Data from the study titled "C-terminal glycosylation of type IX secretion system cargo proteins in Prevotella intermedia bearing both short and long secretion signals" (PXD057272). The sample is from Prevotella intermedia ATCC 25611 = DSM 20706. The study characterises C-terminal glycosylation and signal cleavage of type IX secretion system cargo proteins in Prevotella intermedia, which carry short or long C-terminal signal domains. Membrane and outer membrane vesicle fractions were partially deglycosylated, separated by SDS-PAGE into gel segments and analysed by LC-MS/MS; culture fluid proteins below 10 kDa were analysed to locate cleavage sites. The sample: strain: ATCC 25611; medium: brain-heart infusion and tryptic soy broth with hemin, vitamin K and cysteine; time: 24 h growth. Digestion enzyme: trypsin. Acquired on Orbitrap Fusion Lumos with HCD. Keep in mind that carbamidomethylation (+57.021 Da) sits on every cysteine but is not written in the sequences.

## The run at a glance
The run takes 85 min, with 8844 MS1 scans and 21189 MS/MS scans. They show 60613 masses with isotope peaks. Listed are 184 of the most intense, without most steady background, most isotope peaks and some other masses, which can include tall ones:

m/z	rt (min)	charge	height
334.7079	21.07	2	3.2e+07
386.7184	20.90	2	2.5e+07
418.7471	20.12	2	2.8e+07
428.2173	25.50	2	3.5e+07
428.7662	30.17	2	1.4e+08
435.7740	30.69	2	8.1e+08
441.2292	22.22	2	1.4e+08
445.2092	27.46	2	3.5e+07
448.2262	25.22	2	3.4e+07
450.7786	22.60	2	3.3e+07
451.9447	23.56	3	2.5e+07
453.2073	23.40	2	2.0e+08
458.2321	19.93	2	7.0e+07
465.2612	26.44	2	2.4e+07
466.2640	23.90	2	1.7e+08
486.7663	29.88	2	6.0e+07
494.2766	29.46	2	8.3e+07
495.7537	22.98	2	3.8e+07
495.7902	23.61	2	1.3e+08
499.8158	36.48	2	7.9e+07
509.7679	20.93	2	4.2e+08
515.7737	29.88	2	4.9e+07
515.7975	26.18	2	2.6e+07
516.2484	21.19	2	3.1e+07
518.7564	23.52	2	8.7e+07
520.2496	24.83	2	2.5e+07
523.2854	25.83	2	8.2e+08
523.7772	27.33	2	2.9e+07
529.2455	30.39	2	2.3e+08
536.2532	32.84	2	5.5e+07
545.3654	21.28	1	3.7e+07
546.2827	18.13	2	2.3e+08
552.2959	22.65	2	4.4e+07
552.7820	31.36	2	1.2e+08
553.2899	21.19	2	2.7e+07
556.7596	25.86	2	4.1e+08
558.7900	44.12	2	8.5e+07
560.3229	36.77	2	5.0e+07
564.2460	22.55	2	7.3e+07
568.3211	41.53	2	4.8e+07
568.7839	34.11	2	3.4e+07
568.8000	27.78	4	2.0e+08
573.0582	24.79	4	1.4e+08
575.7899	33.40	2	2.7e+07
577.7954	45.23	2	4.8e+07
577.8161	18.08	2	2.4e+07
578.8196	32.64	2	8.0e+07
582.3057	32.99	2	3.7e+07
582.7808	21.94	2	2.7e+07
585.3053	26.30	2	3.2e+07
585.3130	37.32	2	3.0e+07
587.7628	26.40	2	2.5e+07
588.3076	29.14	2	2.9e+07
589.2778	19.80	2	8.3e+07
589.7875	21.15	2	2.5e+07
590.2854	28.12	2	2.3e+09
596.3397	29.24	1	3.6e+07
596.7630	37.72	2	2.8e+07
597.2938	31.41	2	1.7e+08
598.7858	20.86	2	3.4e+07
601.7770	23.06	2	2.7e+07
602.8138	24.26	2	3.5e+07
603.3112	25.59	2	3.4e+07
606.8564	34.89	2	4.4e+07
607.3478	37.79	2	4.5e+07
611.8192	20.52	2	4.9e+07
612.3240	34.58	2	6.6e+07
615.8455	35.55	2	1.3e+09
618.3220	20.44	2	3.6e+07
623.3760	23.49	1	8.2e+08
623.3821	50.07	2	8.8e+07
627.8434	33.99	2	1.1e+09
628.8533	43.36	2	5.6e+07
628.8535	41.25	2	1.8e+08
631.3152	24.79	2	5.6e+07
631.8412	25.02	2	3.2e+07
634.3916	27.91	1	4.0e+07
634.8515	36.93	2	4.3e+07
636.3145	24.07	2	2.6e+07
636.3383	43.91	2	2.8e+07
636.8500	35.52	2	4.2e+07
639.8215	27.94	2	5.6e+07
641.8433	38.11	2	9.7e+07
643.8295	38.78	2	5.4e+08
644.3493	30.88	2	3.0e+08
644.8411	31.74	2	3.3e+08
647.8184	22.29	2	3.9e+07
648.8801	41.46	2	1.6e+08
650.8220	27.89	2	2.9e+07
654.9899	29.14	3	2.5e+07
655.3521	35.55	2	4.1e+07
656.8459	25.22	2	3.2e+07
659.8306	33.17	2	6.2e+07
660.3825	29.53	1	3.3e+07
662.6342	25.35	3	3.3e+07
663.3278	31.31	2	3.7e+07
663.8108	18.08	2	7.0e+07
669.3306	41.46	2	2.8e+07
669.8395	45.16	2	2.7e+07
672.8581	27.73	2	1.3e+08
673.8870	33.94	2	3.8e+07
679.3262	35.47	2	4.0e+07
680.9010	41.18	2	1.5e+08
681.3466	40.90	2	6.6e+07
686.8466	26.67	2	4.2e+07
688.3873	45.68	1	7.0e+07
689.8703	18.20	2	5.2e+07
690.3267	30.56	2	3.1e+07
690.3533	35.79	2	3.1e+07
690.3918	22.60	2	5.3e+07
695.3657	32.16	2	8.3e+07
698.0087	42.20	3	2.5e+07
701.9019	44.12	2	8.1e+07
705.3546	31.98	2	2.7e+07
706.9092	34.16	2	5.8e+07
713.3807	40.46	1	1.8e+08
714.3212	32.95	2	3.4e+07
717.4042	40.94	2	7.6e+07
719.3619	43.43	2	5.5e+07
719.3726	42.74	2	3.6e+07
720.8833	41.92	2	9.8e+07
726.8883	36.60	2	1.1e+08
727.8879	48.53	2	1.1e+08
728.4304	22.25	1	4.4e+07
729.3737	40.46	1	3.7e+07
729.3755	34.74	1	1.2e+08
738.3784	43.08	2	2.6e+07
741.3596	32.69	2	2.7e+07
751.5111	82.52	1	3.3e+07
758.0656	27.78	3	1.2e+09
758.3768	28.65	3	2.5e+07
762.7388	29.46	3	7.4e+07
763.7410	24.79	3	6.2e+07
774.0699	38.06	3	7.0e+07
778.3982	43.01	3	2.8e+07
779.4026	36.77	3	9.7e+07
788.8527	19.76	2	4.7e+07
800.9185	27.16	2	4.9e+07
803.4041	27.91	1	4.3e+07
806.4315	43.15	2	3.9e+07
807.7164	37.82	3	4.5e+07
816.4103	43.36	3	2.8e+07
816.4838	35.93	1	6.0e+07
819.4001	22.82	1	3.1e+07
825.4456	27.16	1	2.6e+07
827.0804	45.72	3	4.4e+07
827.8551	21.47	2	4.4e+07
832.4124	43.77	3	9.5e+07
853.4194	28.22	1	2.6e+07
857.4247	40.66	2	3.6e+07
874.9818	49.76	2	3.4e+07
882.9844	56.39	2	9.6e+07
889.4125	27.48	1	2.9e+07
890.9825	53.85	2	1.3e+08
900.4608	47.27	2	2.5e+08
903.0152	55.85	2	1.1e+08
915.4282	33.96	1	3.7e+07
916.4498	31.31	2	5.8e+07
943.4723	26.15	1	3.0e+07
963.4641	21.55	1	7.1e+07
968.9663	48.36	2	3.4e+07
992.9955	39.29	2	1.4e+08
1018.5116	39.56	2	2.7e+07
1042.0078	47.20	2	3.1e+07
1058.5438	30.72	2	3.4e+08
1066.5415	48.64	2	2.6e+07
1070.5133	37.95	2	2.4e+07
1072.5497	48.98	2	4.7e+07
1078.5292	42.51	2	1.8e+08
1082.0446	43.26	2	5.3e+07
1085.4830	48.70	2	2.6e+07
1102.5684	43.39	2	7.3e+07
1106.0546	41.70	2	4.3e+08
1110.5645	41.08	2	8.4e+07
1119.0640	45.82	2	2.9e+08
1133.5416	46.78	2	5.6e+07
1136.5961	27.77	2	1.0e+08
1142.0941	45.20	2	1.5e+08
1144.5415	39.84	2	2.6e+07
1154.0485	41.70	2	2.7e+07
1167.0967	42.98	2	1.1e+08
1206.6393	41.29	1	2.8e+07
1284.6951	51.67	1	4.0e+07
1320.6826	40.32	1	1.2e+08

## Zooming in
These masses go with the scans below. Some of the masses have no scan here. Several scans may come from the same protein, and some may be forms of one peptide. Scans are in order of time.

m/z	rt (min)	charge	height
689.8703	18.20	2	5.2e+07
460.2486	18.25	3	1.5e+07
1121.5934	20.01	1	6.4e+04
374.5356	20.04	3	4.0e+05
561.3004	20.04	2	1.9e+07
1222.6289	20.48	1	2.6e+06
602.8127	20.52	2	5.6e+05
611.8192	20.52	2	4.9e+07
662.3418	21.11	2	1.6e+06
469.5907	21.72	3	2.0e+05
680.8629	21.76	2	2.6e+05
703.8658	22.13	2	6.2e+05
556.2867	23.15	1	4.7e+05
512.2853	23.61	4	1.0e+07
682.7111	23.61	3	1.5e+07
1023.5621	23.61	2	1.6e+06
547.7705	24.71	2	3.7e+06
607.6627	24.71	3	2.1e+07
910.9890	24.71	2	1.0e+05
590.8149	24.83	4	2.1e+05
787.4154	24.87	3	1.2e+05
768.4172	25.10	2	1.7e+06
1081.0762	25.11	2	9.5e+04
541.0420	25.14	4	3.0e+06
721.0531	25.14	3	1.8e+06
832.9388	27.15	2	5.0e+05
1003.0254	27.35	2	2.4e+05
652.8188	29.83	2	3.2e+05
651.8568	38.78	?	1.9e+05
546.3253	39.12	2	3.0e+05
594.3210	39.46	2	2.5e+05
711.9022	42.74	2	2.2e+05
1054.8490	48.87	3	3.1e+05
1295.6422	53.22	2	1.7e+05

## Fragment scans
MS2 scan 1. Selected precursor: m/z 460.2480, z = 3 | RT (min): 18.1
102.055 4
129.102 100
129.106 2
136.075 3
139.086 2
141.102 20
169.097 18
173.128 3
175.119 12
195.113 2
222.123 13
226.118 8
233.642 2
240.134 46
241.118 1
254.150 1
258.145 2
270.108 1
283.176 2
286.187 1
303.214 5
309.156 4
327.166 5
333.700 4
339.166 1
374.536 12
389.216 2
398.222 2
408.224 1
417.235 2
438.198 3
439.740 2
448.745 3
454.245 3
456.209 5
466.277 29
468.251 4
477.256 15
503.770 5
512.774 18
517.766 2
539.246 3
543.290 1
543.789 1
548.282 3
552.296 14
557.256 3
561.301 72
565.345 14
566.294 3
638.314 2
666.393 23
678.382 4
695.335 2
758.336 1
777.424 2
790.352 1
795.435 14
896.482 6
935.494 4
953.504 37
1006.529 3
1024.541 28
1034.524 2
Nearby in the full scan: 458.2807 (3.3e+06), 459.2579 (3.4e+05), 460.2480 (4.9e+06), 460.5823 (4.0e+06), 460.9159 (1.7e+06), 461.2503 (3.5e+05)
Assignment: EKPAGTETVYKR
Match probability: 0.99
Protein: Lipocalin-like domain-containing protein (CLI71_10670, A0A2A6EC39)
Interpreted peaks:
102.055 → a1
136.075 → imm. Y
169.097 → b3-18^2
175.119 → y1
226.118 → int(PAG)
233.642 → y3^2
240.134 → b2-18
241.118 → b2-17
258.145 → b2
283.176 → y4^2
286.187 → y2-17
303.214 → y2
327.166 → int(PAGT)
333.700 → y5^2
374.536 → y10^3
389.216 → y6-18^2
398.222 → y6^2
408.224 → b4-18
417.235 → y11^3
439.740 → y7-18^2
448.745 → y7^2
454.245 → parent-18^3
456.209 → int(PAGTE)
466.277 → y3
468.251 → y8-18^2
477.256 → y8^2
503.770 → y9-18^2
512.774 → y9^2
552.296 → y10-18^2
557.256 → int(PAGTET)
561.301 → y10^2
565.345 → y4
566.294 → b6-18
666.393 → y5
695.335 → b7-18
777.424 → y6-18
795.435 → y6
896.482 → y7
935.494 → y8-18
953.504 → y8
1006.529 → y9-18
1024.541 → y9

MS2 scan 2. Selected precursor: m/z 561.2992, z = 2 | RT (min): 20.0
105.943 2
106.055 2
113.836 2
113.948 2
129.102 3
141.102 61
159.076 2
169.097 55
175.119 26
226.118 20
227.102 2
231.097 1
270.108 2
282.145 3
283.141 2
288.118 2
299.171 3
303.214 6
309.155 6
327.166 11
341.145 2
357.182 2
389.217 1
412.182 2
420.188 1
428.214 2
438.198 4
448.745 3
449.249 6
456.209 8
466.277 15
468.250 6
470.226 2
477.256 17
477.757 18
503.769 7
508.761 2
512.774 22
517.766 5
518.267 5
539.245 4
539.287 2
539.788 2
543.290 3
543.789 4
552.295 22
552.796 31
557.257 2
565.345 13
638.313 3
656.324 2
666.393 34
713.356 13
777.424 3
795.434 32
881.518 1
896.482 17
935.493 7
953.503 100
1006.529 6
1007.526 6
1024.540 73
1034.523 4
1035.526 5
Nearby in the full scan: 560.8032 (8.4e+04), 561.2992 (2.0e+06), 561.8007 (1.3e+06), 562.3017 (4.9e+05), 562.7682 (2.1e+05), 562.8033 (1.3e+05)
Relative to scan 1, this peptide measures about 257.14 Da lighter. The peaks in common include scan 1's y5, y6, y7, y7^2, y8, y8^2, y9 and y9^2.
Assignment: PAGTETVYKR
Match probability: 0.99
Protein: Lipocalin-like domain-containing protein (CLI71_10670, A0A2A6EC39)
Interpreted peaks:
141.102 → a2
159.076 → int(GT)
169.097 → b2
175.119 → y1
226.118 → b3
231.097 → int(TE)
270.108 → int(GTE-18)
288.118 → int(GTE)
299.171 → a4
303.214 → y2
309.155 → b4-18
327.166 → b4
389.217 → y6-18^2
428.214 → a5
438.198 → b5-18
448.745 → y7^2
449.249 → y3-17
456.209 → b5
466.277 → y3
468.250 → y8-18^2
477.256 → y8^2
477.757 → y8^2+i
503.769 → y9-18^2
512.774 → y9^2
539.245 → b6-18
552.295 → parent-18^2
557.257 → b6
565.345 → y4
638.313 → b7-18
656.324 → b7
666.393 → y5
777.424 → y6-18
795.434 → y6
896.482 → y7
935.493 → y8-18
953.503 → y8
1006.529 → y9-18
1007.526 → y9-18+i
1024.540 → y9

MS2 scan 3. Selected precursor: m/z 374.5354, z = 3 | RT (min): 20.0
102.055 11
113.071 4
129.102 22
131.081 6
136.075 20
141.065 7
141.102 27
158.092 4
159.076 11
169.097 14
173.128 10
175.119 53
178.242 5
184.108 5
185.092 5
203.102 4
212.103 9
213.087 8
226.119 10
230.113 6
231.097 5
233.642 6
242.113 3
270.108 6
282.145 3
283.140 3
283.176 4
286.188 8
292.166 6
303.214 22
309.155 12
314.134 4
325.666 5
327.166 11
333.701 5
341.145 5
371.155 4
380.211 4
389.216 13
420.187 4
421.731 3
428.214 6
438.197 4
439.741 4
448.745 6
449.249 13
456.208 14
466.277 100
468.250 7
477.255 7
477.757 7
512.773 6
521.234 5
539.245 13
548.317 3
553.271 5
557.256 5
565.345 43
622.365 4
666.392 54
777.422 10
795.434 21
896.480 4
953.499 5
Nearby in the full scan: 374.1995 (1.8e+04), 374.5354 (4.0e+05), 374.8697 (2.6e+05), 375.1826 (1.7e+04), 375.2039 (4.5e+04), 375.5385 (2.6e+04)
Same neutral mass as scan 2, at another charge and at about the same time. The peaks in common include that scan's y4, y5, y6, y7, y7^2, y8, y8^2 and y9^2.
Assignment: PAGTETVYKR
Match probability: 0.99
Protein: Lipocalin-like domain-containing protein (CLI71_10670, A0A2A6EC39)
Interpreted peaks:
102.055 → imm. E
131.081 → int(GT-28)
136.075 → imm. Y
141.065 → int(GT-18)
141.102 → a2
158.092 → y1-17
159.076 → int(GT)
169.097 → b2
175.119 → y1
203.102 → int(TE-28)
212.103 → int(AGT-18)
213.087 → int(TE-18)
226.119 → b3
230.113 → int(AGT)
231.097 → int(TE)
233.642 → y3^2
283.176 → y4^2
286.188 → y2-17
292.166 → int(YK)
303.214 → y2
309.155 → b4-18
327.166 → b4
333.701 → y5^2
389.216 → y6-18^2
428.214 → a5
438.197 → b5-18
439.741 → y7-18^2
448.745 → y7^2
449.249 → y3-17
456.208 → b5
466.277 → y3
468.250 → y8-18^2
477.255 → y8^2
477.757 → y8^2+i
512.773 → y9^2
539.245 → b6-18
548.317 → y4-17
557.256 → b6
565.345 → y4
666.392 → y5
777.422 → y6-18
795.434 → y6
896.480 → y7
953.499 → y8

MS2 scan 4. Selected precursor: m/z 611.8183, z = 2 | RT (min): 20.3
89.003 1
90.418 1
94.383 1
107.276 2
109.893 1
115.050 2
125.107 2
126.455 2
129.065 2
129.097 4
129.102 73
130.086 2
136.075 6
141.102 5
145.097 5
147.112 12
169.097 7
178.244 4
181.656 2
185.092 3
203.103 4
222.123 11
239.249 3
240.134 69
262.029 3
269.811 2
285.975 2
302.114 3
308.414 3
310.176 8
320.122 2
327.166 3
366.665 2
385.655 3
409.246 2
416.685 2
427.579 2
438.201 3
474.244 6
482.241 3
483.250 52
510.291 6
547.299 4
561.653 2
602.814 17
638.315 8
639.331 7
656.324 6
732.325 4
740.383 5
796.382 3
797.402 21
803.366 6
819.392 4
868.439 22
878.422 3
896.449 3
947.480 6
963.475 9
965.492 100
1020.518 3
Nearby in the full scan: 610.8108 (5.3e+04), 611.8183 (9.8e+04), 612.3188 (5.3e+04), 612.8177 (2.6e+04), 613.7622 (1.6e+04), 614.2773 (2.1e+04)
Relative to scan 1, this peptide measures about 156.10 Da lighter. Shifted by that mass: that scan's y2 to 147.112 (y1 here), y3 to 310.176 (y2 here), y4 to 409.246 (y3 here), y5 to 510.291 (y4 here), y6 to 639.331 (y5 here).
Assignment: EKPAGTETVYK
Match probability: 0.99
Protein: Lipocalin-like domain-containing protein (CLI71_10670, A0A2A6EC39)
Interpreted peaks:
129.065 → int(AG)
129.102 → y1-18
130.086 → y1-17
136.075 → imm. Y
141.102 → int(PA-28)
147.112 → y1
169.097 → int(PA)
240.134 → b2-18
310.176 → y2
327.166 → int(PAGT)
409.246 → y3
474.244 → y9-18^2
483.250 → b5
510.291 → y4
547.299 → y10^2
602.814 → parent-18^2
639.331 → y5
740.383 → y6
796.382 → b8-18
797.402 → y7
868.439 → y8
947.480 → y9-18
965.492 → y9

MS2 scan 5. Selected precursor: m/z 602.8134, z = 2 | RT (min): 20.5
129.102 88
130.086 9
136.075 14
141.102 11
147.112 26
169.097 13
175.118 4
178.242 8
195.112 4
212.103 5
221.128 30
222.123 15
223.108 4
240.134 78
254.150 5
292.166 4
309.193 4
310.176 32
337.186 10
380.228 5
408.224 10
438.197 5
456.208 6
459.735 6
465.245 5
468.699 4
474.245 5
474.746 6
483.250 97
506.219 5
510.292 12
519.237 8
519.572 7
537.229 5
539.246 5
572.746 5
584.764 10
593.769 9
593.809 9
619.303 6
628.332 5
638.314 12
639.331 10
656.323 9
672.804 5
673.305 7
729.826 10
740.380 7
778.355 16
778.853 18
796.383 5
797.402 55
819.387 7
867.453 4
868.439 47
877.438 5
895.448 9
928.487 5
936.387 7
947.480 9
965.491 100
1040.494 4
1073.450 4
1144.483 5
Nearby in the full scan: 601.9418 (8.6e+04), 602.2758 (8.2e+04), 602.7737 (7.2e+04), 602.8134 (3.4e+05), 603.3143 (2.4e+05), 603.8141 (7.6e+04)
Compared with scan 4, the neutral mass is about 18.01 Da lighter. Recurring here: scan 4's y1, y2, y4, y5, y6, y7, y8 and y9. Moved by the same mass: that scan's b5 to 465.245.
Assignment: (-18.01)-EKPAGTETVYK
Match probability: 0.75
Protein: Lipocalin-like domain-containing protein (CLI71_10670, A0A2A6EC39), if the peptide is right
Interpreted peaks:
129.102 → y1-18
130.086 → y1-17
136.075 → imm. Y
141.102 → int(PA-28)
147.112 → y1
169.097 → int(PA)
222.123 → b2-18
223.108 → b2-17
240.134 → b2
292.166 → y2-18
309.193 → a3
310.176 → y2
337.186 → b3
380.228 → a4
408.224 → b4
456.208 → int(PAGTE)
465.245 → b5
474.245 → y9-18^2
483.250 → y9^2
510.292 → y4
593.809 → parent-18^2
639.331 → y5
740.380 → y6
796.383 → b8
797.402 → y7
867.453 → a9
868.439 → y8
877.438 → b9-18
895.448 → b9
947.480 → y9-18
965.491 → y9
1040.494 → b10-18

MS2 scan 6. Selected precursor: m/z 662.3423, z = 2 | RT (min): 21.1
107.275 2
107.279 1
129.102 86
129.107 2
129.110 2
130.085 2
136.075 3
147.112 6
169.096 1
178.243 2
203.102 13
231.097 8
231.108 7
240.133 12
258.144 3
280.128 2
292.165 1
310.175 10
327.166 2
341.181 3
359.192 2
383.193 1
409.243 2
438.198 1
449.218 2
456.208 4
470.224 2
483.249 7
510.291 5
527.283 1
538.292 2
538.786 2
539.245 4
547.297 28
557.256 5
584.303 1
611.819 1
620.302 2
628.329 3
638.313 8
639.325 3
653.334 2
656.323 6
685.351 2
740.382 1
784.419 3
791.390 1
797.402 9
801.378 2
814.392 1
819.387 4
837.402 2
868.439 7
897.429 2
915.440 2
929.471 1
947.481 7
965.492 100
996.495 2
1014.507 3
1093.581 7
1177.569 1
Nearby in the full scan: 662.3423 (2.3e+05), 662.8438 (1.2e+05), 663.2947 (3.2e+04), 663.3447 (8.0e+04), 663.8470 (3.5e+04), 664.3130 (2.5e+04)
Compared with scan 4, this peptide measures about 101.05 Da heavier. Shared peaks include scan 4's y2, y3, y4, y6, y7, y8, y9 and y10^2. Moved by the same mass: that scan's b5 to 584.303 (b6 here).
Assignment: TEKPAGTETVYK
Match probability: 0.99
Protein: Lipocalin-like domain-containing protein (CLI71_10670, A0A2A6EC39)
Interpreted peaks:
129.102 → y1-18
130.085 → y1-17
136.075 → imm. Y
147.112 → y1
169.096 → int(PA)
203.102 → a2
231.097 → b2
240.133 → int(EK-18)
258.144 → int(EK)
292.165 → y2-18
310.175 → y2
327.166 → int(PAGT)
341.181 → b3-18
359.192 → b3
409.243 → y3
449.218 → b9-18^2
456.208 → int(PAGTE)
483.249 → y9^2
510.291 → y4
527.283 → b5
538.292 → y10-18^2
538.786 → y10-17^2
547.297 → y10^2
557.256 → int(PAGTET)
584.303 → b6
611.819 → y11^2
653.334 → parent-18^2
685.351 → b7
740.382 → y6
797.402 → y7
814.392 → b8
868.439 → y8
897.429 → b9-18
915.440 → b9
947.481 → y9-18
965.492 → y9
996.495 → b10-18
1014.507 → b10
1093.581 → y10
1177.569 → b11

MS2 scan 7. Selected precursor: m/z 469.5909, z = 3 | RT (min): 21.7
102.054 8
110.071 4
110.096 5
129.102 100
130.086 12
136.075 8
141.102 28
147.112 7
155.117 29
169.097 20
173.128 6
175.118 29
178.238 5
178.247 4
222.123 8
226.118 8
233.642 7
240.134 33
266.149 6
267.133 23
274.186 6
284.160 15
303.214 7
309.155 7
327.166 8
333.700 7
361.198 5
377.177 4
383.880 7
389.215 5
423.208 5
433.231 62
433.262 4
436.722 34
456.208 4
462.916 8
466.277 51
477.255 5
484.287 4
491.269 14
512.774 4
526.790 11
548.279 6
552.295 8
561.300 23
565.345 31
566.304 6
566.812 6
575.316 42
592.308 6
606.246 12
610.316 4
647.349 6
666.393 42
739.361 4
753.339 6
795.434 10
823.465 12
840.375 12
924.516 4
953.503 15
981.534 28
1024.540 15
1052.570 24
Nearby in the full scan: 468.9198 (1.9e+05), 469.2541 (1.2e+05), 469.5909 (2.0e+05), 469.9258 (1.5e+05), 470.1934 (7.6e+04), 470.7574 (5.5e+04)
Against scan 1, the neutral mass is about 28.03 Da heavier. The peaks in common include that scan's y5, y5^2, y6, y8, y8^2, y9, y9^2 and y10^2.
Assignment: E(+14.02)K(+14.02)PAGTETVYKR
Match probability: 0.90
Protein: Lipocalin-like domain-containing protein (CLI71_10670, A0A2A6EC39)
Interpreted peaks:
102.054 → imm. E
136.075 → imm. Y
175.118 → y1
226.118 → int(PAG)
233.642 → y3^2
303.214 → y2
327.166 → int(PAGT)
333.700 → y5^2
389.215 → y6-18^2
456.208 → int(PAGTE)
466.277 → y3
477.255 → y8^2
512.774 → y9^2
552.295 → y10-18^2
561.300 → y10^2
565.345 → y4
666.393 → y5
795.434 → y6
953.503 → y8
1024.540 → y9

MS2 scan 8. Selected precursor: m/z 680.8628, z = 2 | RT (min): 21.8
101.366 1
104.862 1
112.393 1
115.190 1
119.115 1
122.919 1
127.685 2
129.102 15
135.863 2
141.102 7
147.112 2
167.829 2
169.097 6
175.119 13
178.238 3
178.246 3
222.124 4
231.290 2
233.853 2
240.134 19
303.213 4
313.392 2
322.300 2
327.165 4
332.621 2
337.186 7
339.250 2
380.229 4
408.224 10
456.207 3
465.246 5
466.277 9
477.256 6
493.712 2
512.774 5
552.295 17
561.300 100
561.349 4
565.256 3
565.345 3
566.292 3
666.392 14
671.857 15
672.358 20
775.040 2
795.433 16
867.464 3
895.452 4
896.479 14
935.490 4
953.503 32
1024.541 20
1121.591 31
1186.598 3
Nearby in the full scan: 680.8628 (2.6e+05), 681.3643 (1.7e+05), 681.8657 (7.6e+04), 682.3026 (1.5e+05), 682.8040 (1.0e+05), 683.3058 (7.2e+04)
Compared with scan 1, this peptide measures about 18.01 Da lighter. Recurring here: that scan's y5, y6, y7, y8, y8^2, y9, y9^2 and y10^2. Moved by the same mass: scan 1's b2 to 240.134.
Assignment: (-18.01)-EKPAGTETVYKR
Match probability: 0.70
Protein: Lipocalin-like domain-containing protein (CLI71_10670, A0A2A6EC39), if the peptide is right
Interpreted peaks:
141.102 → int(PA-28)
169.097 → int(PA)
175.119 → y1
222.124 → b2-18
240.134 → b2
303.213 → y2
327.165 → int(PAGT)
337.186 → b3
380.229 → a4
408.224 → b4
456.207 → int(PAGTE)
465.246 → b5
466.277 → y3
477.256 → y8^2
512.774 → y9^2
552.295 → y10-18^2
561.300 → y10^2
565.345 → y4
566.292 → b6
666.392 → y5
671.857 → parent-18^2
672.358 → parent-18^2+i
795.433 → y6
895.452 → b9
896.479 → y7
935.490 → y8-18
953.503 → y8
1024.541 → y9
1121.591 → y10
1186.598 → b11

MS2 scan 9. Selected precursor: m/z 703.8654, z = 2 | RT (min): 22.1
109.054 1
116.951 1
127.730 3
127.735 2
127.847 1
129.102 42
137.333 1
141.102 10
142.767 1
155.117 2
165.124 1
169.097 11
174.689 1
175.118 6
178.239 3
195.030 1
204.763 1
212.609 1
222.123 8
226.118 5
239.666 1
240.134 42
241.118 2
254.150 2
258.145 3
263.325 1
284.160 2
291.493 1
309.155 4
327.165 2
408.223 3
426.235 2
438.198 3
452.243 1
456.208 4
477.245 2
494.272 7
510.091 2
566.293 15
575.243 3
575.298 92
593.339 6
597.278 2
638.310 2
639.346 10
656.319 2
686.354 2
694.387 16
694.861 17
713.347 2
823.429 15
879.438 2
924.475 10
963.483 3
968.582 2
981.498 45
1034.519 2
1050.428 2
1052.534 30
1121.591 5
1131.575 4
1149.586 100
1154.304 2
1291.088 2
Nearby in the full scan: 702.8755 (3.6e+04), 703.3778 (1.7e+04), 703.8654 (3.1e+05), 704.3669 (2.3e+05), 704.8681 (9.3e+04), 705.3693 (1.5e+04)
Compared with scan 1, this peptide measures about 27.99 Da heavier. The peaks in common include that scan's b2 and y1. Shifted by that mass: scan 1's y3 to 494.272, y4 to 593.339, y5 to 694.387, y6 to 823.429, y7 to 924.475.
Assignment: EKPAGTETVYK(+27.99)R
Match probability: 0.90
Protein: Lipocalin-like domain-containing protein (CLI71_10670, A0A2A6EC39)
Interpreted peaks:
141.102 → int(PA-28)
169.097 → int(PA)
175.118 → y1
226.118 → int(PAG)
240.134 → b2-18
241.118 → b2-17
258.145 → b2
327.165 → int(PAGT)
408.223 → b4-18
426.235 → b4
456.208 → int(PAGTE)
477.245 → y3-17
494.272 → y3
566.293 → b6-18
575.298 → y10^2
593.339 → y4
639.346 → y11^2
694.387 → y5
694.861 → parent-18^2
713.347 → b7
823.429 → y6
924.475 → y7
963.483 → y8-18
981.498 → y8
1034.519 → y9-18
1052.534 → y9
1131.575 → y10-18
1149.586 → y10

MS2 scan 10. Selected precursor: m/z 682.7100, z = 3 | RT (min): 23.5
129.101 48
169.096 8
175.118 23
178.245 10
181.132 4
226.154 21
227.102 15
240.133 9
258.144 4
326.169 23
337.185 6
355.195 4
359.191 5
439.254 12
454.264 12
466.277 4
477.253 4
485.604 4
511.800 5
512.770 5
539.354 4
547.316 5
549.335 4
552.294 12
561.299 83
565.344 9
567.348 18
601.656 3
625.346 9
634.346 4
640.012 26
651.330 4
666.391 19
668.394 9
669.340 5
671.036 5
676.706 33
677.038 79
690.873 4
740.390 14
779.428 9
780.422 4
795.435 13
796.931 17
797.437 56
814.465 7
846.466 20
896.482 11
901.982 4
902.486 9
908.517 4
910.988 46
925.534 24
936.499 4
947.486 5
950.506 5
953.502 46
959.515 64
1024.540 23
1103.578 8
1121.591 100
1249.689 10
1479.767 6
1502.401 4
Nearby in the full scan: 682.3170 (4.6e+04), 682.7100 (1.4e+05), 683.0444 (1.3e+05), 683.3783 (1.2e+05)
Compared with scan 1, this peptide measures about 667.39 Da heavier. Recurring here: scan 1's y5, y6, y7, y8, y8^2, y9, y9^2 and y10^2. Shifted by that mass: that scan's b2 to 925.534 (b8 here).
Assignment: KPEVITEKPAGTETVYKR
Match probability: 0.99
Protein: Lipocalin-like domain-containing protein (CLI71_10670, A0A2A6EC39)
Interpreted peaks:
169.096 → b3-18^2
175.118 → y1
226.154 → b2
227.102 → int(PE)
240.133 → int(EK-18)
258.144 → int(EK)
326.169 → int(PEV)
337.185 → b3-18
355.195 → b3
359.191 → int(TEK)
439.254 → int(PEVI)
454.264 → b4
466.277 → y3
477.253 → y8^2
511.800 → b9^2
512.770 → y9^2
539.354 → a5
547.316 → b10^2
549.335 → b5-18
552.294 → y10-18^2
561.299 → y10^2
565.344 → y4
567.348 → b5
625.346 → y11^2
640.012 → y17^3
666.391 → y5
668.394 → b6
669.340 → int(PEVITE)
676.706 → parent-18^3
677.038 → parent-17^3
690.873 → b13^2
740.390 → y13^2
779.428 → b7-18
795.435 → y6
796.931 → y14^2
797.437 → b7
846.466 → y15^2
896.482 → y7
901.982 → y16-18^2
910.988 → y16^2
925.534 → b8
936.499 → b17^2
950.506 → y17-18^2
953.502 → y8
959.515 → y17^2
1024.540 → y9
1103.578 → y10-18
1121.591 → y10
1249.689 → y11
1479.767 → y13

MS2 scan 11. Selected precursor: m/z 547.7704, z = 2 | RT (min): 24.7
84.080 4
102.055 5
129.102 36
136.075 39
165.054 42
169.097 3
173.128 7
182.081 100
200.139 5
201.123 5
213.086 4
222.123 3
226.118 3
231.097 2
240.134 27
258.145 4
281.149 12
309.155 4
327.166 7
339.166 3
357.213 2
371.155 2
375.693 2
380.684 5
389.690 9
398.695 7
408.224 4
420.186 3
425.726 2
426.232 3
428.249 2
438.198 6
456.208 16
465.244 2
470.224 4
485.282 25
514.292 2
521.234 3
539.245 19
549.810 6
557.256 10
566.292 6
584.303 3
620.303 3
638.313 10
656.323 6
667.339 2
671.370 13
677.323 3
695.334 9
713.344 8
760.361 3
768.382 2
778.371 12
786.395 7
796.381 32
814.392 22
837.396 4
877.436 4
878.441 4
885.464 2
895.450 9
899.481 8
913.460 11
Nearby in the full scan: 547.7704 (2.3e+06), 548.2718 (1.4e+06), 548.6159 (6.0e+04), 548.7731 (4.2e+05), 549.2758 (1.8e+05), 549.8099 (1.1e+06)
Compared with scan 4, the neutral mass is about 128.10 Da lighter. Moved by the same mass: scan 4's y2 to 182.081 (y1 here), y3 to 281.149 (y2 here), y9 to 837.396 (y8 here).
Assignment: EKPAGTETVY
Match probability: 0.99
Protein: Lipocalin-like domain-containing protein (CLI71_10670, A0A2A6EC39)
Interpreted peaks:
84.080 → imm. K-17
102.055 → a1
136.075 → imm. Y
169.097 → int(PA)
173.128 → int(TV-28)
182.081 → y1
201.123 → int(TV)
213.086 → int(TE-18)
226.118 → int(PAG)
231.097 → int(TE)
240.134 → b2-18
258.145 → b2
281.149 → y2
327.166 → int(PAGT)
398.695 → b8-18^2
408.224 → b4-18
426.232 → b4
456.208 → int(PAGTE)
465.244 → b5-18
557.256 → int(PAGTET)
566.292 → b6-18
584.303 → b6
695.334 → b7-18
713.344 → b7
786.395 → a8
796.381 → b8-18
814.392 → b8
837.396 → y8
885.464 → a9
895.450 → b9-18
913.460 → b9

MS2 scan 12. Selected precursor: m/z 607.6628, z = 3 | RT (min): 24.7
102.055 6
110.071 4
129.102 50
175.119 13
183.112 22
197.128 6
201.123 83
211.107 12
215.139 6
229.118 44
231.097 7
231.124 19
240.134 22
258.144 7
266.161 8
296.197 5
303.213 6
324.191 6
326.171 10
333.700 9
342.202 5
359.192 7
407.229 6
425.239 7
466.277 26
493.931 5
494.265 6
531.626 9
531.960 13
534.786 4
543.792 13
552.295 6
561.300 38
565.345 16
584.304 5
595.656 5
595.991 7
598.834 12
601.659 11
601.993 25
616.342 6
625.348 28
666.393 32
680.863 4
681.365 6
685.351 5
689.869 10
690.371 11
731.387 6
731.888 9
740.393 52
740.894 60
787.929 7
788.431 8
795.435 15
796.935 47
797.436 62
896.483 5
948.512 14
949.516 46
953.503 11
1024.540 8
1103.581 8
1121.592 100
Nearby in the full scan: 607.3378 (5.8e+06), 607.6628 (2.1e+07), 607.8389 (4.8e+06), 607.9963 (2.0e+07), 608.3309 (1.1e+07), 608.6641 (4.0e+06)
Against scan 10, this peptide measures about 225.14 Da lighter. Recurring here: that scan's y7, y8, y9, y10, y10^2, y11^2, y13^2 and y14^2. Moved by the same mass: scan 10's b4 to 229.118 (b2 here), b5 to 342.202 (b3 here).
Assignment: EVITEKPAGTETVYKR
Match probability: 0.99
Protein: Lipocalin-like domain-containing protein (CLI71_10670, A0A2A6EC39)
Interpreted peaks:
102.055 → a1
175.119 → y1
197.128 → int(IT-18)
201.123 → a2
211.107 → b2-18
215.139 → int(IT)
229.118 → b2
231.097 → int(TE)
240.134 → int(EK-18)
258.144 → int(EK)
303.213 → y2
324.191 → b3-18
333.700 → y5^2
342.202 → b3
359.192 → int(TEK)
425.239 → b4-18
466.277 → y3
493.931 → y13^3
494.265 → y13^3+i
531.626 → y14^3
531.960 → y14^3+i
552.295 → y10-18^2
561.300 → y10^2
565.345 → y4
601.659 → parent-18^3
616.342 → y11-18^2
625.348 → y11^2
666.393 → y5
680.863 → y12-18^2
681.365 → y12-18^2+i
689.869 → y12^2
690.371 → y12^2+i
731.387 → y13-18^2
731.888 → y13-18^2+i
740.393 → y13^2
740.894 → y13^2+i
787.929 → y14-18^2
788.431 → y14-18^2+i
795.435 → y6
796.935 → y14^2
797.436 → b7
896.483 → y7
953.503 → y8
1024.540 → y9
1103.581 → y10-18
1121.592 → y10

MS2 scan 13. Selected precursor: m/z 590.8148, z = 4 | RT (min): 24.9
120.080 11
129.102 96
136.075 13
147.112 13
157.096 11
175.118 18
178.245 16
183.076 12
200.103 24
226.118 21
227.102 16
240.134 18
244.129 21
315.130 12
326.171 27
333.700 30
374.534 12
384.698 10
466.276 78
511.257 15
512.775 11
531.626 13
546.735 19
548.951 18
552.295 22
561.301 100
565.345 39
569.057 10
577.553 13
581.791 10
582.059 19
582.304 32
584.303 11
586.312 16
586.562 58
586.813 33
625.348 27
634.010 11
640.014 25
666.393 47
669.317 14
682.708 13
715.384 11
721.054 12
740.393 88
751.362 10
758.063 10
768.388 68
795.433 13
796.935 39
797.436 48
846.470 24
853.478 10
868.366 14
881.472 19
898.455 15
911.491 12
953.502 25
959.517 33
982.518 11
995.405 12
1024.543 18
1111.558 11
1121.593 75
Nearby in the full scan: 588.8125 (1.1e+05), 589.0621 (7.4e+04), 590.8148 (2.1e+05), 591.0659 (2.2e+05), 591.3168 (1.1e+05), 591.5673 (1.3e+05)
Relative to scan 10, this peptide measures about 314.12 Da heavier. Recurring here: scan 10's y10, y10^2, y11^2, y13^2, y14^2, y15^2, y17^2 and y17^3. Moved by the same mass: scan 10's b3 to 669.317 (b6 here), b4 to 768.388 (b7 here), b5 to 881.472 (b8 here), b6 to 982.518 (b9 here), b7 to 1111.558 (b10 here).
Assignment: AQDKPEVITEKPAGTETVYKR
Match probability: 0.99
Protein: Lipocalin-like domain-containing protein (CLI71_10670, A0A2A6EC39)
Interpreted peaks:
136.075 → imm. Y
175.118 → y1
183.076 → b2-17
200.103 → b2
226.118 → int(PAG)
227.102 → int(PE)
244.129 → int(DK)
315.130 → b3
326.171 → int(PEV)
333.700 → y5^2
374.534 → y10^3
384.698 → b7^2
466.276 → y3
512.775 → y9^2
531.626 → y14^3
552.295 → y10-18^2
561.301 → y10^2
565.345 → y4
586.312 → parent-18^4
586.562 → parent-17^4
586.813 → parent-17^4+i
625.348 → y11^2
640.014 → y17^3
666.393 → y5
669.317 → b6
682.708 → y18^3
721.054 → y19^3
740.393 → y13^2
751.362 → b7-17
768.388 → b7
795.433 → y6
796.935 → y14^2
797.436 → y14^2+i
846.470 → y15^2
853.478 → a8
881.472 → b8
898.455 → b17^2
953.502 → y8
959.517 → y17^2
982.518 → b9
1024.543 → y9
1111.558 → b10
1121.593 → y10

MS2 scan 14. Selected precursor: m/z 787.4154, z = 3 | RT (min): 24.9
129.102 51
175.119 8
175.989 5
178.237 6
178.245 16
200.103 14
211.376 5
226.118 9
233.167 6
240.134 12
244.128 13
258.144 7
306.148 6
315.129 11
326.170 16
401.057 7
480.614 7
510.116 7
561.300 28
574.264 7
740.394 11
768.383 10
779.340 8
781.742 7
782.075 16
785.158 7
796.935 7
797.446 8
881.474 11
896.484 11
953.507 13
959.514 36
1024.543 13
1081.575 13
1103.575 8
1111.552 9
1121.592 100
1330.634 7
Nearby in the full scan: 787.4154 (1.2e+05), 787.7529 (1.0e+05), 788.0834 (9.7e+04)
The same neutral mass as scan 13, in a different charge state and at about the same time. Recurring here: scan 13's y1, y8, y9, y10, y10^2, y13^2, y14^2 and y17^2.
Assignment: AQDKPEVITEKPAGTETVYKR
Match probability: 0.99
Protein: Lipocalin-like domain-containing protein (CLI71_10670, A0A2A6EC39)
Interpreted peaks:
175.119 → y1
200.103 → b2
226.118 → int(PAG)
240.134 → int(EK-18)
244.128 → int(DK)
258.144 → int(EK)
315.129 → b3
326.170 → int(PEV)
561.300 → y10^2
740.394 → y13^2
768.383 → b7
781.742 → parent-17^3
782.075 → parent-17^3+i
796.935 → y14^2
881.474 → b8
896.484 → y7
953.507 → y8
959.514 → y17^2
1024.543 → y9
1103.575 → y10-18
1111.552 → b10
1121.592 → y10

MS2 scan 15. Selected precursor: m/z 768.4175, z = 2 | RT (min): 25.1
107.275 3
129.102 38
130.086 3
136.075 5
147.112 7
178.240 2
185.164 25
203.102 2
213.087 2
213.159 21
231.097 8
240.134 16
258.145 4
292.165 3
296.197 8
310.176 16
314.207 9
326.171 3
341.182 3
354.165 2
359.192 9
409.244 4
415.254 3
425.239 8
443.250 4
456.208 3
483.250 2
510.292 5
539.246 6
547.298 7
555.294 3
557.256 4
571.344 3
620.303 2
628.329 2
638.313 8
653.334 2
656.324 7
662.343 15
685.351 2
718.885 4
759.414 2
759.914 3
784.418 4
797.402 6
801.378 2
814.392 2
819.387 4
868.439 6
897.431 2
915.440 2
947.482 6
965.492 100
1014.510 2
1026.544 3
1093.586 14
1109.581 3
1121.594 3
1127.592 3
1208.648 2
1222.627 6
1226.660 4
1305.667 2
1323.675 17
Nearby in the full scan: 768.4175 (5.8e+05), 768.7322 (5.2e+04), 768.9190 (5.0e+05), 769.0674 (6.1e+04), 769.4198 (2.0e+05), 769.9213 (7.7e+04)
Compared with scan 6, this peptide measures about 212.15 Da heavier. Recurring here: scan 6's y3, y4, y7, y8, y9, y9^2, y10 and y10^2. Moved by the same mass: scan 6's b2 to 443.250 (b4 here), b3 to 571.344 (b5 here), b8 to 1026.544 (b10 here), b9 to 1127.592 (b11 here), b10 to 1226.660 (b12 here).
Assignment: VITEKPAGTETVYK
Match probability: 0.99
Protein: Lipocalin-like domain-containing protein (CLI71_10670, A0A2A6EC39)
Interpreted peaks:
129.102 → y1-18
130.086 → y1-17
136.075 → imm. Y
147.112 → y1
185.164 → a2
203.102 → int(TE-28)
213.087 → int(TE-18)
213.159 → b2
231.097 → int(TE)
240.134 → int(EK-18)
258.145 → int(EK)
292.165 → y2-18
296.197 → b3-18
310.176 → y2
314.207 → b3
341.182 → int(TEK-18)
359.192 → int(TEK)
409.244 → y3
415.254 → a4
425.239 → b4-18
443.250 → b4
456.208 → int(PAGTE)
483.250 → y9^2
510.292 → y4
547.298 → y10^2
555.294 → b11-18^2
557.256 → int(PAGTET)
571.344 → b5
653.334 → y12-18^2
662.343 → y12^2
718.885 → y13^2
759.414 → parent-18^2
759.914 → parent-18^2+i
797.402 → y7
868.439 → y8
947.482 → y9-18
965.492 → y9
1026.544 → b10
1093.586 → y10
1109.581 → b11-18
1127.592 → b11
1208.648 → b12-18
1222.627 → y11
1226.660 → b12
1305.667 → y12-18
1323.675 → y12

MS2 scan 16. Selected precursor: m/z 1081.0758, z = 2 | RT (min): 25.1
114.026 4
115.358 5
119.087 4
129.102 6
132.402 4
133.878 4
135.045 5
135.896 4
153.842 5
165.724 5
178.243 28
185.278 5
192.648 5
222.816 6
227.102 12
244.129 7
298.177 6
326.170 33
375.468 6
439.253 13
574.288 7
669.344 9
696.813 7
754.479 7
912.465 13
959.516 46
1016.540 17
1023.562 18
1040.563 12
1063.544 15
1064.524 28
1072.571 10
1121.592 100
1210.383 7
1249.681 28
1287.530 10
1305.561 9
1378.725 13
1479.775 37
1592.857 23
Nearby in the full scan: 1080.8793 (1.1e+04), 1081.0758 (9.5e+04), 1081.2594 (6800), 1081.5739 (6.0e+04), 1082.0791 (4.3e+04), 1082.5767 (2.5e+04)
Against scan 10, the neutral mass is about 115.03 Da heavier. The peaks in common include scan 10's y10, y11, y13 and y17^2. Moved by the same mass: scan 10's b7 to 912.465 (b8 here), b8 to 1040.563 (b9 here).
Assignment: DKPEVITEKPAGTETVYKR
Match probability: 0.90
Protein: Lipocalin-like domain-containing protein (CLI71_10670, A0A2A6EC39)
Interpreted peaks:
227.102 → b2-17
244.129 → b2
326.170 → int(PEV)
439.253 → int(PEVI)
669.344 → int(PEVITE)
912.465 → b8
959.516 → y17^2
1023.562 → y18^2
1040.563 → b9
1072.571 → parent-17^2
1121.592 → y10
1249.681 → y11
1378.725 → y12
1479.775 → y13
1592.857 → y14

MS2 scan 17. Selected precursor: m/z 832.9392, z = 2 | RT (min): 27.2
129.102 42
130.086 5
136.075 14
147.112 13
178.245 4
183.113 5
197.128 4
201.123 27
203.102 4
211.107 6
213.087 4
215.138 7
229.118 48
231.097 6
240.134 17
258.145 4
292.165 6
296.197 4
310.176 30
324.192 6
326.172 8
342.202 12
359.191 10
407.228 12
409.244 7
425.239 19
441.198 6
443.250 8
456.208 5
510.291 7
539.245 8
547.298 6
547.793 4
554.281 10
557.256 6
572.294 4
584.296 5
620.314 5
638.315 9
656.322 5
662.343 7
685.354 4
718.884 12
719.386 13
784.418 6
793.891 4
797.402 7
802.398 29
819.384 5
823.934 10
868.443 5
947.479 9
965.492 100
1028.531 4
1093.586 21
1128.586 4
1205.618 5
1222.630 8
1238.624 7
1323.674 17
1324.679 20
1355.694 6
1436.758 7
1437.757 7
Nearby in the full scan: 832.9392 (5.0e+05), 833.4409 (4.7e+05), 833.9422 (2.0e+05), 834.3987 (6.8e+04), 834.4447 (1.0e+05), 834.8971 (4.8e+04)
Relative to scan 15, this peptide measures about 129.04 Da heavier. Shared peaks include that scan's y8, y9, y10, y10^2, y11, y12, y12^2 and y13^2. Shifted by that mass: scan 15's b2 to 342.202 (b3 here), b3 to 443.250 (b4 here), b4 to 572.294 (b5 here), b12 to 1355.694 (b13 here).
Assignment: EVITEKPAGTETVYK
Match probability: 0.99
Protein: Lipocalin-like domain-containing protein (CLI71_10670, A0A2A6EC39)
Interpreted peaks:
129.102 → y1-18
130.086 → y1-17
136.075 → imm. Y
147.112 → y1
197.128 → int(IT-18)
201.123 → a2
203.102 → int(TE-28)
211.107 → b2-18
213.087 → int(TE-18)
215.138 → int(IT)
229.118 → b2
231.097 → int(TE)
240.134 → int(EK-18)
258.145 → int(EK)
292.165 → y2-18
310.176 → y2
324.192 → b3-18
342.202 → b3
359.191 → int(TEK)
409.244 → y3
425.239 → b4-18
443.250 → b4
456.208 → int(PAGTE)
510.291 → y4
547.298 → y10^2
554.281 → b5-18
557.256 → int(PAGTET)
572.294 → b5
662.343 → y12^2
718.884 → y13^2
719.386 → y13^2+i
797.402 → y7
823.934 → parent-18^2
868.443 → y8
947.479 → y9-18
965.492 → y9
1093.586 → y10
1222.630 → y11
1238.624 → b12-18
1323.674 → y12
1324.679 → y12+i
1355.694 → b13
1436.758 → y13
1437.757 → y13+i

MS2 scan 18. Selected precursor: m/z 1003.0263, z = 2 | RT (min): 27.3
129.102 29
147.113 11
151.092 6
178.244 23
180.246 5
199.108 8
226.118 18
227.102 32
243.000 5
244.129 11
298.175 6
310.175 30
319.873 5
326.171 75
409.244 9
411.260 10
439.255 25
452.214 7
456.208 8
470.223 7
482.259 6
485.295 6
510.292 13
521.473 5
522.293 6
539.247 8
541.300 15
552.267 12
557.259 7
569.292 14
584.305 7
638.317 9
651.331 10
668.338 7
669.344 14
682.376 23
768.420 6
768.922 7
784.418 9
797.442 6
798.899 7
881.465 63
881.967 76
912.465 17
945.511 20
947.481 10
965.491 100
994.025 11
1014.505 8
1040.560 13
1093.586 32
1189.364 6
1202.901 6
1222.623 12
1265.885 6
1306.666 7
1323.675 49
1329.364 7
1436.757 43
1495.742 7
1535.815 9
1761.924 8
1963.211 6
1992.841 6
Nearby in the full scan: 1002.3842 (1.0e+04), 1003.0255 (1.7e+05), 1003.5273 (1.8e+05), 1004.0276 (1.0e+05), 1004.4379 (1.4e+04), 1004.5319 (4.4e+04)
Relative to scan 16, the neutral mass is about 156.10 Da lighter. Recurring here: that scan's b2, b8 and b9. Shifted by that mass: scan 16's y10 to 965.491 (y9 here), y11 to 1093.586 (y10 here), y12 to 1222.623 (y11 here), y13 to 1323.675 (y12 here), y14 to 1436.757 (y13 here).
Assignment: DKPEVITEKPAGTETVYK
Match probability: 0.99
Protein: Lipocalin-like domain-containing protein (CLI71_10670, A0A2A6EC39)
Interpreted peaks:
129.102 → y1-18
147.113 → y1
226.118 → b2-18
227.102 → b2-17
244.129 → b2
310.175 → y2
326.171 → int(PEV)
409.244 → y3
439.255 → int(PEVI)
452.214 → b4-18
456.208 → int(PAGTE)
470.223 → b4
510.292 → y4
541.300 → a5
552.267 → b5-17
557.259 → int(PAGTET)
569.292 → b5
669.344 → int(PEVITE)
682.376 → b6
768.420 → y14^2
768.922 → y14^2+i
881.465 → y16^2
881.967 → y16^2+i
912.465 → b8
945.511 → y17^2
947.481 → y9-18
965.491 → y9
994.025 → parent-18^2
1040.560 → b9
1093.586 → y10
1222.623 → y11
1323.675 → y12
1436.757 → y13
1535.815 → y14
1761.924 → y16

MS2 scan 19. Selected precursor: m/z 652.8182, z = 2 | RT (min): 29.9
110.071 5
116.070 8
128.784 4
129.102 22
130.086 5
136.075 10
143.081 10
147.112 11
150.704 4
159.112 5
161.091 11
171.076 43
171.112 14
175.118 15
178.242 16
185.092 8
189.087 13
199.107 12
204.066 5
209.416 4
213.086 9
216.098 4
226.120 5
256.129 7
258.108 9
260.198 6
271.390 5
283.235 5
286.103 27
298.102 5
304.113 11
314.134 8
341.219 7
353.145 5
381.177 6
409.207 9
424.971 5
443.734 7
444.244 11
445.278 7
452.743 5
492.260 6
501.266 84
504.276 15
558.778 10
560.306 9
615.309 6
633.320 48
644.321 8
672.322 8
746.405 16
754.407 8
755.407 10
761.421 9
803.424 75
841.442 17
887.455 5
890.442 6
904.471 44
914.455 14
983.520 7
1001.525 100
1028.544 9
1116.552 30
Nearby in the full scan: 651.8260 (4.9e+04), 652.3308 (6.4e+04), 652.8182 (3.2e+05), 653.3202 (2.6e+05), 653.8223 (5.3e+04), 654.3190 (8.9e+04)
Assignment: STDPTGIETVER
Match probability: 0.99
Protein: a variant or close relative of Lipocalin-like domain-containing protein (CLI71_10670, A0A2A6EC39)
Interpreted peaks:
161.091 → a2
171.076 → b2-18
171.112 → int(GI)
175.118 → y1
185.092 → int(DP-28)
189.087 → b2
199.107 → int(PT)
213.086 → int(DP)
256.129 → int(PTG)
286.103 → b3-18
304.113 → b3
314.134 → int(TDP)
443.734 → y8-18^2
452.743 → y8^2
492.260 → y9-18^2
501.266 → y9^2
504.276 → y4
558.778 → y10^2
615.309 → y5-18
633.320 → y5
644.321 → a7
672.322 → b7
746.405 → y6
803.424 → y7
904.471 → y8
983.520 → y9-18
1001.525 → y9
1116.552 → y10

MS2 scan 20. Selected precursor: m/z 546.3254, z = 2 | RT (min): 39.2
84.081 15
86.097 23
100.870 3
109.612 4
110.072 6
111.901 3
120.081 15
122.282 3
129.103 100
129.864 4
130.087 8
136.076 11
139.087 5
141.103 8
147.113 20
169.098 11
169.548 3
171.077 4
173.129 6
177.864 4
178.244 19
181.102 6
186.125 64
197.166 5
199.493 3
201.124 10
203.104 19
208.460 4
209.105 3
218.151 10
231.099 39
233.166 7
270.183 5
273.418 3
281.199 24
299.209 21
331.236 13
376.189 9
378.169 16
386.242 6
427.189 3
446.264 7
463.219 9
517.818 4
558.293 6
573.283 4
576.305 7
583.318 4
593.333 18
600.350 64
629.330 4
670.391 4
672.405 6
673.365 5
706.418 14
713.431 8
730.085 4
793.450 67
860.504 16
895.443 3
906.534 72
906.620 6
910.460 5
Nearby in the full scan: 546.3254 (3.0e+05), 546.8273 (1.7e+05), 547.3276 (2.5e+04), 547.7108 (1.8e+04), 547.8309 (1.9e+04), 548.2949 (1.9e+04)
Assignment: GKLSIFDIAK
Match probability: 0.99
Protein: a variant or close relative of Lipocalin-like domain-containing protein (CLI71_10670, A0A2A6EC39)
Interpreted peaks:
84.081 → imm. K-17
86.097 → imm. L/I
120.081 → imm. F
129.103 → y1-18
130.087 → y1-17
147.113 → y1
169.098 → b2-17
186.125 → b2
201.124 → y2-17
218.151 → y2
281.199 → b3-18
299.209 → b3
331.236 → y3
376.189 → int(IFD)
386.242 → b4
446.264 → y4
463.219 → int(SIFD)
517.818 → y9^2
576.305 → y5-17
593.333 → y5
706.418 → y6
793.450 → y7
906.534 → y8

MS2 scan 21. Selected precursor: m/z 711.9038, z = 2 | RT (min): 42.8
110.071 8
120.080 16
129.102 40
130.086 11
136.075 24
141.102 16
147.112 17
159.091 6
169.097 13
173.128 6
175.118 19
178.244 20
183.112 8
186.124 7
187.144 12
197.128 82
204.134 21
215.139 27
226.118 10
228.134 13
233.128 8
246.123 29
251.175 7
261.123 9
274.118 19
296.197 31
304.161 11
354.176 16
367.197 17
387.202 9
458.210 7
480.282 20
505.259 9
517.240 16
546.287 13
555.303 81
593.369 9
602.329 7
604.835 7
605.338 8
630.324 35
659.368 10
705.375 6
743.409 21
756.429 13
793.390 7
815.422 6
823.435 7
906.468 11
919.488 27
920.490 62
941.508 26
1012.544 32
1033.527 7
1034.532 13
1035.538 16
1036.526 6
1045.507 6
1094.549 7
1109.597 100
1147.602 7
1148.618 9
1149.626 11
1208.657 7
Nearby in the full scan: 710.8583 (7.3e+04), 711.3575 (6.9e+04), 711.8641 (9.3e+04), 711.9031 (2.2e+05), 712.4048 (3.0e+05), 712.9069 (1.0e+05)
Assignment: ITVPAGQYILYGK
Match probability: 0.99
Protein: a variant or close relative of Lipocalin-like domain-containing protein (CLI71_10670, A0A2A6EC39)
Interpreted peaks:
129.102 → y1-18
130.086 → y1-17
136.075 → imm. Y
141.102 → int(PA-28)
147.112 → y1
169.097 → int(PA)
186.124 → y2-18
187.144 → a2
197.128 → b2-18
204.134 → y2
215.139 → b2
226.118 → int(PAG)
296.197 → b3-18
354.176 → int(PAGQ)
367.197 → y3
480.282 → y4
517.240 → int(PAGQY)
555.303 → y10^2
593.369 → y5
604.835 → y11^2
605.338 → y11^2+i
630.324 → int(PAGQYI)
756.429 → y6
941.508 → y8
1012.544 → y9
1109.597 → y10
1208.657 → y11

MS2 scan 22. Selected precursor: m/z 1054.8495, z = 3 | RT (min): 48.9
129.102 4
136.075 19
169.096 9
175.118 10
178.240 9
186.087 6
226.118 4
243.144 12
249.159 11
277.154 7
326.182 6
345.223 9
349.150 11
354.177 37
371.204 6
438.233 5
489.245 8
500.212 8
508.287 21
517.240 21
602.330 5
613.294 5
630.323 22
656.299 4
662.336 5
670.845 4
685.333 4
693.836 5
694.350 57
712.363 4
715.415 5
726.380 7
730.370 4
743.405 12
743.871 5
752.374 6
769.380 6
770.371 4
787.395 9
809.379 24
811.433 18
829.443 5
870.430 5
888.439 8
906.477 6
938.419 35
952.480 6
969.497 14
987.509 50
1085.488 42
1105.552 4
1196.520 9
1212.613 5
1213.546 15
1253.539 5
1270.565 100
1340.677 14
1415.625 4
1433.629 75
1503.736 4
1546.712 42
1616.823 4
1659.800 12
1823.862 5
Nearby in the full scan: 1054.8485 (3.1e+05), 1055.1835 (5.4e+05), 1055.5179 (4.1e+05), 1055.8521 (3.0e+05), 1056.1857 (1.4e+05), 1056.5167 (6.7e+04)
Assignment: GTKN(+0.98)GNTITVPAGQYILYGQFEDGEYGIR
Match probability: 0.75
Close rivals: GTKNGN(+0.98)TITVPAGQYILYGQFEDGEYGIR (prob. 0.15)
Protein: a variant or close relative of Lipocalin-like domain-containing protein (CLI71_10670, A0A2A6EC39)
Interpreted peaks under the best match:
136.075 → imm. Y
169.096 → int(PA)
175.118 → y1
186.087 → int(GQ)
226.118 → int(PAG)
249.159 → int(YI-28)
277.154 → int(YI)
345.223 → y3
349.150 → int(GQY)
354.177 → int(PAGQ)
508.287 → y4
517.240 → int(PAGQY)
630.323 → int(PAGQYI)
656.299 → b7-18
670.845 → b14^2
694.350 → y6
752.374 → b15^2
769.380 → b8-18
770.371 → b8-17
787.395 → b8
809.379 → y7
870.430 → b9-18
888.439 → b9
938.419 → y8
969.497 → b10-18
987.509 → b10
1085.488 → y9
1196.520 → y10-17
1212.613 → b13
1213.546 → y10
1253.539 → y11-17
1270.565 → y11
1340.677 → b14
1415.625 → y12-18
1433.629 → y12
1503.736 → b15
1546.712 → y13
1616.823 → b16
1659.800 → y14

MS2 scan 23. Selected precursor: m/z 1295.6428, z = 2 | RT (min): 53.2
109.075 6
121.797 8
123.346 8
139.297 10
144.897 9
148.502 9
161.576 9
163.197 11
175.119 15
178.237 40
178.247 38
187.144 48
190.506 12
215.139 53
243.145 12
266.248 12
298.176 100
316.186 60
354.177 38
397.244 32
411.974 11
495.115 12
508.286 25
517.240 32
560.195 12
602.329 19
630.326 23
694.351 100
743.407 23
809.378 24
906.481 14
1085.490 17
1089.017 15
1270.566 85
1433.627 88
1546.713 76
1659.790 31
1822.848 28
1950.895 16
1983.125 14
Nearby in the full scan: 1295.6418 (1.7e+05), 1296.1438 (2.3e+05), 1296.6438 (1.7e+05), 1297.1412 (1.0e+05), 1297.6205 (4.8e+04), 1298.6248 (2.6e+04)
Assignment: TITVPAGQYILYGQFEDGEYGIR
Match probability: 0.99
Protein: a variant or close relative of Lipocalin-like domain-containing protein (CLI71_10670, A0A2A6EC39)
Interpreted peaks:
175.119 → y1
187.144 → a2
215.139 → b2
298.176 → b3-18
316.186 → b3
354.177 → int(PAGQ)
397.244 → b4-18
508.286 → y4
517.240 → int(PAGQY)
630.326 → int(PAGQYI)
694.351 → y6
809.378 → y7
1085.490 → y9
1270.566 → y11
1433.627 → y12
1546.713 → y13
1659.790 → y14
1822.848 → y15

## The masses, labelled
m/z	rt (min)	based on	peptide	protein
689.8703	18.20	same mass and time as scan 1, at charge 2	EKPAGTETVYKR	Lipocalin-like domain-containing protein (A0A2A6EC39)
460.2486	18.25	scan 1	EKPAGTETVYKR	Lipocalin-like domain-containing protein (A0A2A6EC39)
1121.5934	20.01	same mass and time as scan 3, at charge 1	PAGTETVYKR	Lipocalin-like domain-containing protein (A0A2A6EC39)
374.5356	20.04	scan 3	PAGTETVYKR	Lipocalin-like domain-containing protein (A0A2A6EC39)
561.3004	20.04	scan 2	PAGTETVYKR	Lipocalin-like domain-containing protein (A0A2A6EC39)
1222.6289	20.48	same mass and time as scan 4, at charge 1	EKPAGTETVYK	Lipocalin-like domain-containing protein (A0A2A6EC39)
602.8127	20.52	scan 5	(-18.01)-EKPAGTETVYK (uncertain)	Lipocalin-like domain-containing protein (A0A2A6EC39), if the peptide is right
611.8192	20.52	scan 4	EKPAGTETVYK	Lipocalin-like domain-containing protein (A0A2A6EC39)
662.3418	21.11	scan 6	TEKPAGTETVYK	Lipocalin-like domain-containing protein (A0A2A6EC39)
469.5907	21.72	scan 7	E(+14.02)K(+14.02)PAGTETVYKR	Lipocalin-like domain-containing protein (A0A2A6EC39)
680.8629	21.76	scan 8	(-18.01)-EKPAGTETVYKR (uncertain)	Lipocalin-like domain-containing protein (A0A2A6EC39), if the peptide is right
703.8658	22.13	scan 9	EKPAGTETVYK(+27.99)R	Lipocalin-like domain-containing protein (A0A2A6EC39)
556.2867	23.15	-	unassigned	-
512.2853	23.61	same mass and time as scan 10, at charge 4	KPEVITEKPAGTETVYKR	Lipocalin-like domain-containing protein (A0A2A6EC39)
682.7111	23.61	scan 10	KPEVITEKPAGTETVYKR	Lipocalin-like domain-containing protein (A0A2A6EC39)
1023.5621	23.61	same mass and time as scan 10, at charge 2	KPEVITEKPAGTETVYKR	Lipocalin-like domain-containing protein (A0A2A6EC39)
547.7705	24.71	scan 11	EKPAGTETVY	Lipocalin-like domain-containing protein (A0A2A6EC39)
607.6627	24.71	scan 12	EVITEKPAGTETVYKR	Lipocalin-like domain-containing protein (A0A2A6EC39)
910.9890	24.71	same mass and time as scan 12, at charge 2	EVITEKPAGTETVYKR	Lipocalin-like domain-containing protein (A0A2A6EC39)
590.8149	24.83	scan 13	AQDKPEVITEKPAGTETVYKR	Lipocalin-like domain-containing protein (A0A2A6EC39)
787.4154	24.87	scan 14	AQDKPEVITEKPAGTETVYKR	Lipocalin-like domain-containing protein (A0A2A6EC39)
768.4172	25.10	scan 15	VITEKPAGTETVYK	Lipocalin-like domain-containing protein (A0A2A6EC39)
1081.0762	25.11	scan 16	DKPEVITEKPAGTETVYKR	Lipocalin-like domain-containing protein (A0A2A6EC39)
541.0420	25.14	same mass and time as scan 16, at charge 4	DKPEVITEKPAGTETVYKR	Lipocalin-like domain-containing protein (A0A2A6EC39)
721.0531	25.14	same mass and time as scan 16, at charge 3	DKPEVITEKPAGTETVYKR	Lipocalin-like domain-containing protein (A0A2A6EC39)
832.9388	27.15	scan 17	EVITEKPAGTETVYK	Lipocalin-like domain-containing protein (A0A2A6EC39)
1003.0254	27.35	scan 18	DKPEVITEKPAGTETVYK	Lipocalin-like domain-containing protein (A0A2A6EC39)
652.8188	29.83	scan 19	STDPTGIETVER	a variant or close relative of Lipocalin-like domain-containing protein (A0A2A6EC39)
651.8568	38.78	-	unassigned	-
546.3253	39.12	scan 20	GKLSIFDIAK	a variant or close relative of Lipocalin-like domain-containing protein (A0A2A6EC39)
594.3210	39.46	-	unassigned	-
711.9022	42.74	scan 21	ITVPAGQYILYGK	a variant or close relative of Lipocalin-like domain-containing protein (A0A2A6EC39)
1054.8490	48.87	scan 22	GTKN(+0.98)GNTITVPAGQYILYGQFEDGEYGIR (site uncertain)	a variant or close relative of Lipocalin-like domain-containing protein (A0A2A6EC39)
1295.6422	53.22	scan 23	TITVPAGQYILYGQFEDGEYGIR	a variant or close relative of Lipocalin-like domain-containing protein (A0A2A6EC39)

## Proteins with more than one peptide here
- Scans 1, 2, 3, 4, 6, 7, 9, 10, 11, 12, 13, 14, 15, 16, 17, 18, 19, 20, 21, 22 and 23: 17 peptides of Lipocalin-like domain-containing protein (CLI71_10670, A0A2A6EC39) or of its close relatives. Scans 5 and 8 may belong here too.